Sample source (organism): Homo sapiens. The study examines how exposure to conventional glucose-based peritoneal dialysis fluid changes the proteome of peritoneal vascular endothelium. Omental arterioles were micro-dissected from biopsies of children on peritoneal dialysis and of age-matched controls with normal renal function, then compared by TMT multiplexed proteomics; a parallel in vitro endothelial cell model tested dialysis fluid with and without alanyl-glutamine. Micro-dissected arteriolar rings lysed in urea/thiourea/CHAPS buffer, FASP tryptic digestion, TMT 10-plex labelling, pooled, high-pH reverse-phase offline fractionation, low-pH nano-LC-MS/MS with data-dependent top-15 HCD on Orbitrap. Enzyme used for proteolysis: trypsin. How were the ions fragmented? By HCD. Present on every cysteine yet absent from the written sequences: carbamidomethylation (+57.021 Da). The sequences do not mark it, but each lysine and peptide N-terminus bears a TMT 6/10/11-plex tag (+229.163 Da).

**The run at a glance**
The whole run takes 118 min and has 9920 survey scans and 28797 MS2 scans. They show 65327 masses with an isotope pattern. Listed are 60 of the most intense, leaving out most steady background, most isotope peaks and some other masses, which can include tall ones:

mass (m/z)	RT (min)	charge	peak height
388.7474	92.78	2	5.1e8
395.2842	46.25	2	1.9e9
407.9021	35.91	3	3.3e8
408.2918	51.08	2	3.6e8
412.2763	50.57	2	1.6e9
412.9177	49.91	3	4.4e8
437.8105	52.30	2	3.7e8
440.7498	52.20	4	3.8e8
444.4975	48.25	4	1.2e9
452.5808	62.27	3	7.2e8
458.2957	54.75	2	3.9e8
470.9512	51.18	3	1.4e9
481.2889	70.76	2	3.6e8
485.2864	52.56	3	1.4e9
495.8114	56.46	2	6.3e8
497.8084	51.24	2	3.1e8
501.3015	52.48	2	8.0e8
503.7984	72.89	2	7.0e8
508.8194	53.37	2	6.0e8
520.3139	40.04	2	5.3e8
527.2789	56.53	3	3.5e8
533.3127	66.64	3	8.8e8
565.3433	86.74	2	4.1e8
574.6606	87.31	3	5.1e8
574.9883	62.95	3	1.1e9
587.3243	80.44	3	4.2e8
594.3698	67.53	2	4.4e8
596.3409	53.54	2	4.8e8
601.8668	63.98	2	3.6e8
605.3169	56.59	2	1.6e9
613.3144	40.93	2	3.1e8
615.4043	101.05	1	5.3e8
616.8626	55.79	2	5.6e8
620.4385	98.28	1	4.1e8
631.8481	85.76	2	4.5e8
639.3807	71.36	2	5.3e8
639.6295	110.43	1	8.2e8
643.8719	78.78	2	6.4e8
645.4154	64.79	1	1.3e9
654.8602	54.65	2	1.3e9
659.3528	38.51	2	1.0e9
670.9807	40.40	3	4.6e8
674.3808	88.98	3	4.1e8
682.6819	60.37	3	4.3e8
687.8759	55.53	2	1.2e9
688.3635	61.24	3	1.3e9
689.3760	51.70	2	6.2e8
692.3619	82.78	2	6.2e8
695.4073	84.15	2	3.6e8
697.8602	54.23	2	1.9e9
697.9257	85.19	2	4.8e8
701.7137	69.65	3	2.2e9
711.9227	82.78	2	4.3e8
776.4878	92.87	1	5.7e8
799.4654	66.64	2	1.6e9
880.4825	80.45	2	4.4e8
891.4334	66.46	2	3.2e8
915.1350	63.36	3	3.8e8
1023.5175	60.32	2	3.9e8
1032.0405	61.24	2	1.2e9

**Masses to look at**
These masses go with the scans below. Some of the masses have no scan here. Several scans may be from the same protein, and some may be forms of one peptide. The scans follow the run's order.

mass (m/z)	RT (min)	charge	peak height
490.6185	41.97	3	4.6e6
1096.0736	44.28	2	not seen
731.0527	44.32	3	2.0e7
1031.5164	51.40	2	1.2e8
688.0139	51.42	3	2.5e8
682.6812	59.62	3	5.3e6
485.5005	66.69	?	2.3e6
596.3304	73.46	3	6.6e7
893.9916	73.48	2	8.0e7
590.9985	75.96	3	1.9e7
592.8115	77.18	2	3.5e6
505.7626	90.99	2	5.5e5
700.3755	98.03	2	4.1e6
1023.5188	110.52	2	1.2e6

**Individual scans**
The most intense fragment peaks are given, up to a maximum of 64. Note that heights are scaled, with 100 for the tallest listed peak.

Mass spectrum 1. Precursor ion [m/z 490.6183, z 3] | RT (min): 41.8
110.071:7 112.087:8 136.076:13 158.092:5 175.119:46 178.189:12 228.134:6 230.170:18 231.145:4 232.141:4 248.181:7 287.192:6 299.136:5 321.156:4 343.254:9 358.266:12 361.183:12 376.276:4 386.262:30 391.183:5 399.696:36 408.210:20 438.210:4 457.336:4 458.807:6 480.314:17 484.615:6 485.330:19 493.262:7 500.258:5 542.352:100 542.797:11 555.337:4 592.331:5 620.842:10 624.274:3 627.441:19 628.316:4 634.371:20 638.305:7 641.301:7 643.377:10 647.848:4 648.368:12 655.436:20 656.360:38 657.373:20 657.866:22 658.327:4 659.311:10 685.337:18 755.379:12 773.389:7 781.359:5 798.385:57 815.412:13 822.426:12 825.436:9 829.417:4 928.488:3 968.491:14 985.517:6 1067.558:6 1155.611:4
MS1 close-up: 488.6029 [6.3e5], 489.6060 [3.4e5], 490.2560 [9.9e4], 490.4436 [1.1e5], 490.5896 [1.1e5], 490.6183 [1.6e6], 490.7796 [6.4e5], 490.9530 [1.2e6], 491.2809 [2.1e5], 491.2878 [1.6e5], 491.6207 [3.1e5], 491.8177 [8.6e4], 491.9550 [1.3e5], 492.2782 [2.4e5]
Fragment annotation: 175.119 (y1); 361.183 (y3); 815.412 (y7); 408.210 (y7^2); 928.488 (y8); 985.517 (y9); 493.262 (y9^2); 542.797 (y10^2); 592.331 (y11^2); 287.192 (b1); 386.262 (b2); 485.330 (b3); 542.352 (b4); 655.436 (b5); 555.337 (b9^2); 648.368 (b11^2); 158.092 (y1-17); 500.258 (y4-17); 628.316 (y5-17); 685.337 (y6-17); 798.385 (y7-17); 399.696 (y7-17^2); 968.491 (y9-17); 1067.558 (y10-17); 358.266 (a2); 457.336 (a3); 627.441 (a5); 484.615 (precursor-18^3); 299.136 (int P(+15.99)GQ); 641.301 (int P(+15.99)GQRGE); 112.087 (immonium R-17); 230.170 (whole tag)
Proposed peptides:
1) GVVGLP(+15.99)GQRGER 75%
Protein: Collagen alpha-1(I) chain (COL1A1, P02452), if the peptide is right

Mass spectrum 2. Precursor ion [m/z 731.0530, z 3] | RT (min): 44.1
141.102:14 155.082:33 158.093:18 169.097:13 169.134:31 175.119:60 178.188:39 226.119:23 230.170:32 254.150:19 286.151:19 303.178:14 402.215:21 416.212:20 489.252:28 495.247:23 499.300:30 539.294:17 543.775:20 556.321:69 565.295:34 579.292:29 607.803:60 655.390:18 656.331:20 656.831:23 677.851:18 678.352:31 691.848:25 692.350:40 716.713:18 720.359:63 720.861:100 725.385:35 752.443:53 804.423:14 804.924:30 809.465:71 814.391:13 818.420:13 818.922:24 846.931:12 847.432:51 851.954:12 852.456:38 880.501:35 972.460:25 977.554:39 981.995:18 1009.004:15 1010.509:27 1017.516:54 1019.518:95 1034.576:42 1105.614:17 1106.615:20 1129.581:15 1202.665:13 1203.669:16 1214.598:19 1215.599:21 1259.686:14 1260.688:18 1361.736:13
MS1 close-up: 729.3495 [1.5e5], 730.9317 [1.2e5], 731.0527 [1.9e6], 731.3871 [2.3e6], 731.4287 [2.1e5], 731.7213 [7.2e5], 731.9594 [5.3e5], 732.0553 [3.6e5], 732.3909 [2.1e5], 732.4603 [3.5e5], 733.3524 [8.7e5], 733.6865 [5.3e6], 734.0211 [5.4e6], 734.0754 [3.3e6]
Fragment annotation: 175.119 (y1); 303.178 (y3); 499.300 (y5); 556.321 (y6); 655.390 (y7); 752.443 (y8); 809.465 (y9); 880.501 (y10); 977.554 (y11); 1034.576 (y12); 1105.614 (y13); 1202.665 (y14); 1259.686 (y15); 851.954 (y19^2); 489.252 (b3); 416.212 (b6^2); 495.247 (b8^2); 543.775 (b9^2); 579.292 (b10^2); 1214.598 (b11); 607.803 (b11^2); 656.331 (b12^2); 691.848 (b13^2); 720.359 (b14^2); 818.420 (b16^2); 846.931 (b17^2); 158.093 (y1-17); 286.151 (y3-17); 539.294 (y6-17); 814.391 (b6-17); 972.460 (b8-17); 725.385 (precursor-17^3); 141.102 (int PA-28); 155.082 (int GP); 169.097 (int PA); 226.119 (int GPA); 254.150 (int GPV); 230.170 (whole tag); 656.831 (b12^2+i); 692.350 (b13^2+i); 720.861 (b14^2+i); 818.922 (b16^2+i); 1106.615 (y13+i); 1203.669 (y14+i); 1215.599 (b11+i); 1260.688 (y15+i)
Proposed peptides:
1) SGDRGETGPAGPAGPVGPVGAR 99%
Protein: Collagen alpha-1(I) chain (COL1A1, P02452)

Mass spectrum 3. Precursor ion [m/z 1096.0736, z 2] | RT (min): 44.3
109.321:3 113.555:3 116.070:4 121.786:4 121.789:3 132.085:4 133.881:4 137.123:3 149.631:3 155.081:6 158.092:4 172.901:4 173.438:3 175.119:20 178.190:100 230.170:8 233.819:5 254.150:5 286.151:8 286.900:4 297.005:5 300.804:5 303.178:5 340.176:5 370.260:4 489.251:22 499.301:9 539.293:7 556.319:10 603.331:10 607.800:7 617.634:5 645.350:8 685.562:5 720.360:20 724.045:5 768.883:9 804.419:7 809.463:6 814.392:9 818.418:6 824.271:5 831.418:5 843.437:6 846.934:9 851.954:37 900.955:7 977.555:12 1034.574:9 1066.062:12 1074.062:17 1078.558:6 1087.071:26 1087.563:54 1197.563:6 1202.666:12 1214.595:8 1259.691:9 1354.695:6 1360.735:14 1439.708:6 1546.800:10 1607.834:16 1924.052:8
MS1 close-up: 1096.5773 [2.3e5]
Same neutral mass as scan 2, at another charge and at about the same time. The peaks in common include scan 2's y5, y6, y9, y11, y12, y14, y15 and y19^2.
Fragment annotation: 175.119 (y1); 303.178 (y3); 499.301 (y5); 556.319 (y6); 809.463 (y9); 977.555 (y11); 1034.574 (y12); 1202.666 (y14); 1259.691 (y15); 1360.735 (y16); 1546.800 (y18); 851.954 (y19^2); 489.251 (b3); 645.350 (b4); 831.418 (b6); 1214.595 (b11); 607.800 (b11^2); 1439.708 (b14); 720.360 (b14^2); 768.883 (b15^2); 818.418 (b16^2); 846.934 (b17^2); 158.092 (y1-17); 286.151 (y3-17); 539.293 (y6-17); 843.437 (y19-17^2); 900.955 (y20-17^2); 814.392 (b6-17); 1197.563 (b11-17); 1087.071 (precursor-18^2); 1087.563 (precursor-17^2); 155.081 (int GP); 254.150 (int GPV); 230.170 (whole tag)
Proposed peptides:
1) SGDRGETGPAGPAGPVGPVGAR 99%
Protein: Collagen alpha-1(I) chain (COL1A1, P02452)

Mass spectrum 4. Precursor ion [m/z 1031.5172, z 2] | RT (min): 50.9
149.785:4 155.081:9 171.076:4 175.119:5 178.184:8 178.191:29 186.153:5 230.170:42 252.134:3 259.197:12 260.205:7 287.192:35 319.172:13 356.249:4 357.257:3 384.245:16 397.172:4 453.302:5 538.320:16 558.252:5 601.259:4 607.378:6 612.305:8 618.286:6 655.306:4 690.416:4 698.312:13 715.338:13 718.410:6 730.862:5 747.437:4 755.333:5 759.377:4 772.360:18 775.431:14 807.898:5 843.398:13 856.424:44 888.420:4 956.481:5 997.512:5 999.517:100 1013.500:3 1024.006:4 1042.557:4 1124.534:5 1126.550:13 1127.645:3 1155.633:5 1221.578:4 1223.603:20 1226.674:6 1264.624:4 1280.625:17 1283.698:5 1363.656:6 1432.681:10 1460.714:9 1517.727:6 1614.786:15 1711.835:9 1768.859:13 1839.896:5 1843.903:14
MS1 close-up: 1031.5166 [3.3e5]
Fragment annotation: 175.119 (y1); 319.172 (y3); 618.286 (y6); 715.338 (y7); 772.360 (y8); 843.398 (y9); 956.481 (y10); 1013.500 (y11); 1126.550 (y12); 1223.603 (y13); 612.305 (y13^2); 1280.625 (y14); 888.420 (y19^2); 287.192 (b1); 384.245 (b2); 538.320 (b4); 601.259 (y6-17); 698.312 (y7-17); 755.333 (y8-17); 1363.656 (y15-64); 1460.714 (y16-64); 1517.727 (y17-64); 1614.786 (y18-64); 1711.835 (y19-64); 856.424 (y19-64^2); 718.410 (b6-64); 775.431 (b7-64); 1042.557 (b10-64); 1155.633 (b11-64); 1226.674 (b12-64); 1283.698 (b13-64); 259.197 (a1); 356.249 (a2); 453.302 (a3); 999.517 (precursor-64^2); 252.134 (int PPG); 397.172 (int PP(+15.99)GE); 230.170 (whole tag)
Proposed peptides:
1) GPPGPM(+15.99)GPP(+15.99)GLAGPP(+15.99)GESGR 60%
2) GPPGP(+15.99)MGPP(+15.99)GLAGPP(+15.99)GESGR 10%
The peaks do not settle the modification site.
Protein: Collagen alpha-1(I) chain (COL1A1, P02452), if the peptide is right

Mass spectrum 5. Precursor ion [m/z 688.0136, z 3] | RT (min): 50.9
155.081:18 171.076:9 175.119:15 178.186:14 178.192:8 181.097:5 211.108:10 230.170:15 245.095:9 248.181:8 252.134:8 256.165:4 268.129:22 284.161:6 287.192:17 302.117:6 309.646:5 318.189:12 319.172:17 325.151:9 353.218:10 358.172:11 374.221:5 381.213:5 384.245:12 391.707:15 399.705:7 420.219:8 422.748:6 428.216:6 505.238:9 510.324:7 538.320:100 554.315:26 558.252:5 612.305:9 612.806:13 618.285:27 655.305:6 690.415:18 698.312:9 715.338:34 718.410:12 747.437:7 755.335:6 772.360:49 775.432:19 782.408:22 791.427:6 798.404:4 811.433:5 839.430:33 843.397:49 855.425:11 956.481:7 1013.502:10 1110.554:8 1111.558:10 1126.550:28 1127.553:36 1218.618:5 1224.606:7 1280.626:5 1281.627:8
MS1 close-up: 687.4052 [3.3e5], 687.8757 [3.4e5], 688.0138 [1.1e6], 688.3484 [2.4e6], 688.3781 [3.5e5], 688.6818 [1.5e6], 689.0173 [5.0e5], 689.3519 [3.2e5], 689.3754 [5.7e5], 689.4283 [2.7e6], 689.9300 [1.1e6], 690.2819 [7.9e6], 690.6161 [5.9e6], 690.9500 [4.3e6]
Fragment annotation: 175.119 (y1); 319.172 (y3); 505.238 (y5); 618.285 (y6); 309.646 (y6^2); 715.338 (y7); 358.172 (y7^2); 772.360 (y8); 843.397 (y9); 956.481 (y10); 1013.502 (y11); 1126.550 (y12); 612.305 (y13^2); 1280.626 (y14); 287.192 (b1); 384.245 (b2); 538.320 (b4); 782.408 (b6); 839.430 (b7); 698.312 (y7-17); 755.335 (y8-17); 718.410 (b6-64); 775.432 (b7-64); 510.324 (a4); 811.433 (a7); 155.081 (int PG); 171.076 (int P(+15.99)G); 211.108 (int PP(+15.99)); 245.095 (int PM(+15.99)); 252.134 (int PPG); 268.129 (int GPP(+15.99)); 284.161 (int P(+15.99)GL); 302.117 (int GPM(+15.99)); 325.151 (int GPP(+15.99)G); 381.213 (int PP(+15.99)GL); 230.170 (whole tag); 612.806 (y13^2+i); 1127.553 (y12+i)
Proposed peptides:
1) GPPGPM(+15.99)GPP(+15.99)GLAGPP(+15.99)GESGR 40%
2) GPP(+15.99)GPMGPP(+15.99)GLAGPP(+15.99)GESGR 25%
The peaks do not settle the modification site.
Protein: Collagen alpha-1(I) chain (COL1A1, P02452), if the peptide is right

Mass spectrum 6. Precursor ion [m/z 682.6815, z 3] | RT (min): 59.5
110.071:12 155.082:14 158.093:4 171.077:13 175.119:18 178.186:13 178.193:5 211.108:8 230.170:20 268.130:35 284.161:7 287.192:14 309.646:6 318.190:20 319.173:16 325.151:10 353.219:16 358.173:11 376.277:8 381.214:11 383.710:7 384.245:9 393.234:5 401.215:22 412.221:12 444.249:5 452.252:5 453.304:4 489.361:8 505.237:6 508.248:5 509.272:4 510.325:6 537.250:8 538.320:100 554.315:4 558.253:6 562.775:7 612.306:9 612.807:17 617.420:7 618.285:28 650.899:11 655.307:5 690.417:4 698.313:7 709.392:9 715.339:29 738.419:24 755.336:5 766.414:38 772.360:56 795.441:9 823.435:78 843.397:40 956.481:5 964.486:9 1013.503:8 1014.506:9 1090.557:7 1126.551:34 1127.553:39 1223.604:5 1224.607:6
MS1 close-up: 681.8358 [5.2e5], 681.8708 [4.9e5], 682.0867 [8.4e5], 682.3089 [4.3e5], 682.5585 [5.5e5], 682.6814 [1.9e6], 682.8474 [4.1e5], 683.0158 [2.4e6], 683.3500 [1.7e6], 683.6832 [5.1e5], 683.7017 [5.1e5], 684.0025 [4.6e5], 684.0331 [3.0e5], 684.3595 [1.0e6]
Fragment annotation: 175.119 (y1); 319.173 (y3); 505.237 (y5); 618.285 (y6); 309.646 (y6^2); 715.339 (y7); 358.173 (y7^2); 772.360 (y8); 843.397 (y9); 956.481 (y10); 1013.503 (y11); 1126.551 (y12); 1223.604 (y13); 612.306 (y13^2); 287.192 (b1); 384.245 (b2); 538.320 (b4); 766.414 (b6); 823.435 (b7); 1090.557 (b10); 158.093 (y1-17); 698.313 (y7-17); 755.336 (y8-17); 453.304 (a3); 510.325 (a4); 738.419 (a6); 795.441 (a7); 155.082 (int PG); 171.077 (int P(+15.99)G); 211.108 (int PP(+15.99)); 268.130 (int GPP(+15.99)); 284.161 (int P(+15.99)GL); 325.151 (int GPP(+15.99)G); 381.214 (int PP(+15.99)GL); 412.221 (int P(+15.99)GLAG); 452.252 (int PP(+15.99)GLA); 509.272 (int PP(+15.99)GLAG); 537.250 (int PPGPMG); 230.170 (whole tag); 1014.506 (y11+i); 1127.553 (y12+i); 1224.607 (y13+i)
Proposed peptides:
1) GPPGPMGPP(+15.99)GLAGPP(+15.99)GESGR 90%
Protein: Collagen alpha-1(I) chain (COL1A1, P02452)

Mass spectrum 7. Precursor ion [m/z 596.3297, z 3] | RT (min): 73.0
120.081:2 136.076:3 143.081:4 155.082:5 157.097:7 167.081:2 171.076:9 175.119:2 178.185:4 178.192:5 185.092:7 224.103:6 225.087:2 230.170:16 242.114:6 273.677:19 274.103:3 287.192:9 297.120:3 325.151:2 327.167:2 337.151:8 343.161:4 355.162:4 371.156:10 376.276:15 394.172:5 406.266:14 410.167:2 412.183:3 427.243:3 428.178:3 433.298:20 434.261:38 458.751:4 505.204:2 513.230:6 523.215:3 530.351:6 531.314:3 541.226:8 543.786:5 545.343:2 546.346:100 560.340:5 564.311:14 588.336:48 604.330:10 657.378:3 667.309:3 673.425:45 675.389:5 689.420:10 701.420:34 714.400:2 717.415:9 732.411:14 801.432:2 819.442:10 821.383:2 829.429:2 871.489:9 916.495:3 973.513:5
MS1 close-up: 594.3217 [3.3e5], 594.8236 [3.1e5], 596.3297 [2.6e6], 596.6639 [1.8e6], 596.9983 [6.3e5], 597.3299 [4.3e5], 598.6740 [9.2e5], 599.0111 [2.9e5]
Fragment annotation: 376.276 (y1); 433.298 (y2); 546.346 (y3); 273.677 (y3^2); 675.389 (y4); 732.411 (y5); 819.442 (y6); 916.495 (y7); 458.751 (y7^2); 973.513 (y8); 543.786 (y9^2); 287.192 (b1); 434.261 (b2); 531.314 (b3); 588.336 (b4); 701.420 (b5); 871.489 (b7); 657.378 (y4-18); 714.400 (y5-18); 801.432 (y6-18); 406.266 (a2); 560.340 (a4); 673.425 (a5); 143.081 (int P(+15.99)G-28); 155.082 (int PG); 157.097 (int PS-28); 167.081 (int PS-18); 171.076 (int P(+15.99)G); 185.092 (int PS); 224.103 (int GPS-18); 242.114 (int GPS); 274.103 (int SGE); 355.162 (int P(+15.99)GPS); 371.156 (int PSGE); 412.183 (int P(+15.99)GPSG); 541.226 (int P(+15.99)GPSGE); 120.081 (immonium F); 230.170 (whole tag)
Proposed peptides:
1) GFPGLP(+15.99)GPSGEP(+15.99)GK 90%
Protein: Collagen alpha-1(I) chain (COL1A1, P02452) (or a close relative)

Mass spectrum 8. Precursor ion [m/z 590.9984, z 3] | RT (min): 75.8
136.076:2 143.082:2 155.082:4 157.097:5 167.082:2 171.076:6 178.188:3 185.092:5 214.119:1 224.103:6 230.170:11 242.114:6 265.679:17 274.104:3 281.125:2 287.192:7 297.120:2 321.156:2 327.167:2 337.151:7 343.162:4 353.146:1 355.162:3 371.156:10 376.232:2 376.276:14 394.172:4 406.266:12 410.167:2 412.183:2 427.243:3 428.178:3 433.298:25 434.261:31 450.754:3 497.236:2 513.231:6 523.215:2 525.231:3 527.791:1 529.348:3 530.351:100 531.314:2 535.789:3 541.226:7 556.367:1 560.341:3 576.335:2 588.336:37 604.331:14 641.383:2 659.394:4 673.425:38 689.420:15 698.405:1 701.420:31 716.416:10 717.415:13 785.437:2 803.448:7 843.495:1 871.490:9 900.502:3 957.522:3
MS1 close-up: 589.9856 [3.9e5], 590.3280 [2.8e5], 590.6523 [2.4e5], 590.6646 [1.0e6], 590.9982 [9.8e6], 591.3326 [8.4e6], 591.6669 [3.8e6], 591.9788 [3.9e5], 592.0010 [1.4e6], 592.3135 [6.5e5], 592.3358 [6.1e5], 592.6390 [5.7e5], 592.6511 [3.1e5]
Relative to scan 7, the neutral mass is about 15.99 Da lighter. The peaks in common include that scan's b1, b2, b3, b4, b5, b7, y1 and y2. Moved by the same mass, divided by the ion's charge: scan 7's y3 to 530.351, y3^2 to 265.679, y4 to 659.394, y5 to 716.416, y6 to 803.448.
Fragment annotation: 376.276 (y1); 433.298 (y2); 530.351 (y3); 265.679 (y3^2); 659.394 (y4); 716.416 (y5); 803.448 (y6); 900.502 (y7); 450.754 (y7^2); 957.522 (y8); 535.789 (y9^2); 287.192 (b1); 434.261 (b2); 531.314 (b3); 588.336 (b4); 701.420 (b5); 871.490 (b7); 641.383 (y4-18); 698.405 (y5-18); 785.437 (y6-18); 406.266 (a2); 560.341 (a4); 673.425 (a5); 843.495 (a7); 143.082 (int P(+15.99)G-28); 155.082 (int PG); 157.097 (int PS-28); 167.082 (int PS-18); 171.076 (int P(+15.99)G); 185.092 (int PS); 224.103 (int GPS-18); 242.114 (int GPS); 274.104 (int SGE); 355.162 (int P(+15.99)GPS); 371.156 (int PSGE); 412.183 (int P(+15.99)GPSG); 525.231 (int PSGEPG); 541.226 (int P(+15.99)GPSGE); 230.170 (whole tag)
Proposed peptides:
1) GFPGLP(+15.99)GPSGEPGK 65%
Protein: Collagen alpha-1(I) chain (COL1A1, P02452) (or a close relative), if the peptide is right

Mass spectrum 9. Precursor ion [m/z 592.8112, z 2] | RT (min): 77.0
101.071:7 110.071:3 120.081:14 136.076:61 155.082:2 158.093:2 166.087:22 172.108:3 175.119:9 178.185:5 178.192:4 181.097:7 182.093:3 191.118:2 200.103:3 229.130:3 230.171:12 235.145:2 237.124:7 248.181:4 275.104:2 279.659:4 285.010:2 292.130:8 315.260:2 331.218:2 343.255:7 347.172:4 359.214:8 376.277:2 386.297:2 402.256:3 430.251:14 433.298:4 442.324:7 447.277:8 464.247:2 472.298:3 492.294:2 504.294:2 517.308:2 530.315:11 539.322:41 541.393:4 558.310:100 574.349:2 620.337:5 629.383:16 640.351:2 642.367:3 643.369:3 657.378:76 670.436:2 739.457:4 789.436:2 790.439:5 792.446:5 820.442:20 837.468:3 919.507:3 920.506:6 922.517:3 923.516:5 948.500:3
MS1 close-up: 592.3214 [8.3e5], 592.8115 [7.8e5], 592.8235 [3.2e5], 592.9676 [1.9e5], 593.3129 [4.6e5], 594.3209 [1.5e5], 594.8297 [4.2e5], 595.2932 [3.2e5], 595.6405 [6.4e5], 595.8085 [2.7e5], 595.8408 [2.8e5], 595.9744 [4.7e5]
Fragment annotation: 166.087 (y1); 237.124 (y2); 359.214 (b1); 430.251 (b2); 558.310 (b3); 657.378 (b4); 820.442 (b5); 948.500 (b6); 347.172 (y3-18); 640.351 (b4-17); 331.218 (a1); 402.256 (a2); 530.315 (a3); 629.383 (a4); 792.446 (a5); 920.506 (a6); 172.108 (int AQ-28); 200.103 (int AQ); 292.130 (int YQ); 101.071 (immonium Q); 120.081 (immonium F); 136.076 (immonium Y); 230.171 (whole tag)
Proposed peptides:
1) EAQVYQAF 99%
Protein: Succinate--CoA ligase [GDP-forming] subunit beta, mitochondrial (SUCLG2, Q96I99)

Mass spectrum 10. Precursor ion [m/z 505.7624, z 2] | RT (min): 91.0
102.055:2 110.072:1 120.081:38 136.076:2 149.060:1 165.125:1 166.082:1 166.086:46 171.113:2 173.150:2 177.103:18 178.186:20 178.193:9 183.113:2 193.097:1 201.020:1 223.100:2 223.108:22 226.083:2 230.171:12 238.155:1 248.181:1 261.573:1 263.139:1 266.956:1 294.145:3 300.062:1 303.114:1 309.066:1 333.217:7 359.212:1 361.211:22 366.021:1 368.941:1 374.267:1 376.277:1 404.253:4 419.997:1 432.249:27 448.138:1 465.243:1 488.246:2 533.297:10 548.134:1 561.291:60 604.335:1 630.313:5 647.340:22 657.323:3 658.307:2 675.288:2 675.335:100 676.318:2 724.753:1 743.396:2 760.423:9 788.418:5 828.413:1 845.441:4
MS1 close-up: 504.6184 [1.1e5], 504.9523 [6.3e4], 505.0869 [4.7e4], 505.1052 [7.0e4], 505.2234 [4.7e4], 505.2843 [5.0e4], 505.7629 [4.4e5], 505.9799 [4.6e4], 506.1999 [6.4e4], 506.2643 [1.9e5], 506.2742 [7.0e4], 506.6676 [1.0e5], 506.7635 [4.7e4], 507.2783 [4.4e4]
Fragment annotation: 166.086 (y1); 223.108 (y2); 361.211 (b1); 432.249 (b2); 561.291 (b3); 675.335 (b4); 788.418 (b5); 845.441 (b6); 657.323 (b4-18); 658.307 (b4-17); 828.413 (b6-17); 333.217 (a1); 404.253 (a2); 533.297 (a3); 647.340 (a4); 760.423 (a5); 171.113 (int LG); 102.055 (immonium E); 120.081 (immonium F); 230.171 (whole tag)
Proposed peptides:
1) MAENLGF 98%
Protein: Succinate--CoA ligase [GDP-forming] subunit beta, mitochondrial (SUCLG2, Q96I99)

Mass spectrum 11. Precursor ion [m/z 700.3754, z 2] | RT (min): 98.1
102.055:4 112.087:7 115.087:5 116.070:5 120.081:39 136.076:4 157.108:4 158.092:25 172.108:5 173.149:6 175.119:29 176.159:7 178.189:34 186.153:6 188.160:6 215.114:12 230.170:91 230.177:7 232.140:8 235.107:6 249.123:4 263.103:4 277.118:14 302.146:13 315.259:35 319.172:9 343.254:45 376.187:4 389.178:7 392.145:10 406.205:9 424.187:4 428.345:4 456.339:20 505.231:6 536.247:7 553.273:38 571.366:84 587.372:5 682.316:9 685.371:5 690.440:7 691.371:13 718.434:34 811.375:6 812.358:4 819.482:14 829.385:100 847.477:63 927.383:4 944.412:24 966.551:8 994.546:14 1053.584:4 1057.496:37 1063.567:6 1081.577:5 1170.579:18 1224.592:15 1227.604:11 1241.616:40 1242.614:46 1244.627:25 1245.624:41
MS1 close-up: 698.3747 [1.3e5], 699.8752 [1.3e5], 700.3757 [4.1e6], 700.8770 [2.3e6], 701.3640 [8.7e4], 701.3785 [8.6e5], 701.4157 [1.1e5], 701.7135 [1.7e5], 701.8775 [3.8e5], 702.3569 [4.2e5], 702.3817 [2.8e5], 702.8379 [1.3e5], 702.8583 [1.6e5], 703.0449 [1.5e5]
Fragment annotation: 175.119 (y1); 232.140 (y2); 319.172 (y3); 406.205 (y4); 553.273 (y5); 682.316 (y6); 829.385 (y7); 944.412 (y8); 1057.496 (y9); 343.254 (b1); 456.339 (b2); 571.366 (b3); 718.434 (b4); 847.477 (b5); 994.546 (b6); 1081.577 (b7); 157.108 (y1-18); 158.092 (y1-17); 215.114 (y2-17); 302.146 (y3-17); 389.178 (y4-17); 536.247 (y5-17); 811.375 (y7-18); 812.358 (y7-17); 927.383 (y8-17); 1063.567 (b7-18); 315.259 (a1); 428.345 (a2); 690.440 (a4); 819.482 (a5); 966.551 (a6); 1053.584 (a7); 691.371 (precursor-18^2); 235.107 (int FS); 249.123 (int FE-28); 263.103 (int DF); 277.118 (int FE); 376.187 (int LDF); 392.145 (int DFE); 424.187 (int FEF); 505.231 (int LDFE); 102.055 (immonium E); 112.087 (immonium R-17); 120.081 (immonium F); 230.170 (whole tag)
Proposed peptides:
1) LLDFEFSSGR 99%
Protein: GDH/6PGL endoplasmic bifunctional protein (H6PD, O95479)

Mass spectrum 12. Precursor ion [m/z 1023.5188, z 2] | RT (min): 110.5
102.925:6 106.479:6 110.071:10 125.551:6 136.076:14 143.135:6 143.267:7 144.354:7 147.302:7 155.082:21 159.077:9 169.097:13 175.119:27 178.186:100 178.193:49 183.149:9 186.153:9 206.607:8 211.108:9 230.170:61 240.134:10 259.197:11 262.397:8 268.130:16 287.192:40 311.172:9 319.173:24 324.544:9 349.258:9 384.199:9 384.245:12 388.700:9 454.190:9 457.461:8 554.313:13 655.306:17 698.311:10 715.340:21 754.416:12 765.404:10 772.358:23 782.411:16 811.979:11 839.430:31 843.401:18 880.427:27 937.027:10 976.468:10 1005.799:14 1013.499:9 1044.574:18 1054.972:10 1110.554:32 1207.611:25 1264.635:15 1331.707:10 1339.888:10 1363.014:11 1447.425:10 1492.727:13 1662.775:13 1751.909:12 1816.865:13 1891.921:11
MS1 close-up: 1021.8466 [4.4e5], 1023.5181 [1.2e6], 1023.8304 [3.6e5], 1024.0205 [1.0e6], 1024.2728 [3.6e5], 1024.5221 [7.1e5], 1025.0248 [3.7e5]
Same neutral mass as scan 6, at another charge, but 51 min later. A modification may sit on another residue here, which would move the fragments between the two sites. Shared peaks include scan 6's b1, b2, y1, y3, y7, y8, y9 and y11.
Fragment annotation: 175.119 (y1); 319.173 (y3); 715.340 (y7); 772.358 (y8); 843.401 (y9); 1013.499 (y11); 1110.554 (y12); 1207.611 (y13); 1264.635 (y14); 1492.727 (y16); 1662.775 (y18); 880.427 (y19^2); 287.192 (b1); 384.245 (b2); 554.313 (b4); 782.411 (b6); 839.430 (b7); 1331.707 (b13); 698.311 (y7-17); 259.197 (a1); 754.416 (a6); 268.130 (int PP(+15.99)G); 230.170 (whole tag)
Proposed peptides:
1) GPP(+15.99)GPMGPPGLAGPP(+15.99)GESGR 70%
Protein: Collagen alpha-1(I) chain (COL1A1, P02452), if the peptide is right

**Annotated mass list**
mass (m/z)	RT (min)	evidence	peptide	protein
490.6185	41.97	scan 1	GVVGLP(+15.99)GQRGER (uncertain)	COL1A1, if the peptide is right
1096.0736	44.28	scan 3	SGDRGETGPAGPAGPVGPVGAR	COL1A1
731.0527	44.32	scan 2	SGDRGETGPAGPAGPVGPVGAR	COL1A1
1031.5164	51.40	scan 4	GPPGPM(+15.99)GPP(+15.99)GLAGPP(+15.99)GESGR (uncertain)	COL1A1, if the peptide is right
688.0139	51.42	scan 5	GPPGPM(+15.99)GPP(+15.99)GLAGPP(+15.99)GESGR (only a guess)	COL1A1, if the peptide is right
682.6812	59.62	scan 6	GPPGPMGPP(+15.99)GLAGPP(+15.99)GESGR	COL1A1
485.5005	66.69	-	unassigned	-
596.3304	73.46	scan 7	GFPGLP(+15.99)GPSGEP(+15.99)GK	COL1A1 (or a close relative)
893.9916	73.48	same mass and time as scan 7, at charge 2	GFPGLP(+15.99)GPSGEP(+15.99)GK	COL1A1 (or a close relative)
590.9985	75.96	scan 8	GFPGLP(+15.99)GPSGEPGK (uncertain)	COL1A1 (or a close relative), if the peptide is right
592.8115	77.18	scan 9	EAQVYQAF	SUCLG2
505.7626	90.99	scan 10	MAENLGF	SUCLG2
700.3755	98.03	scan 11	LLDFEFSSGR	H6PD
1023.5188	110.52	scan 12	GPP(+15.99)GPMGPPGLAGPP(+15.99)GESGR (uncertain)	COL1A1, if the peptide is right

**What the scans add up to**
- Scans 2, 3, 6 and 7: 3 peptides of Collagen alpha-1(I) chain (COL1A1, P02452). These scans cover residues 971-984, 995-1014 and 1063-1084 of its 1464 residues. 1 of the peptides could also come from a close relative. Scans 1, 4, 5, 8 and 12 may belong here too.
- Scans 9 and 10: 2 peptides of Succinate--CoA ligase [GDP-forming] subunit beta, mitochondrial (SUCLG2, Q96I99). These scans cover residues 207-213 and 339-346 of its 432 residues.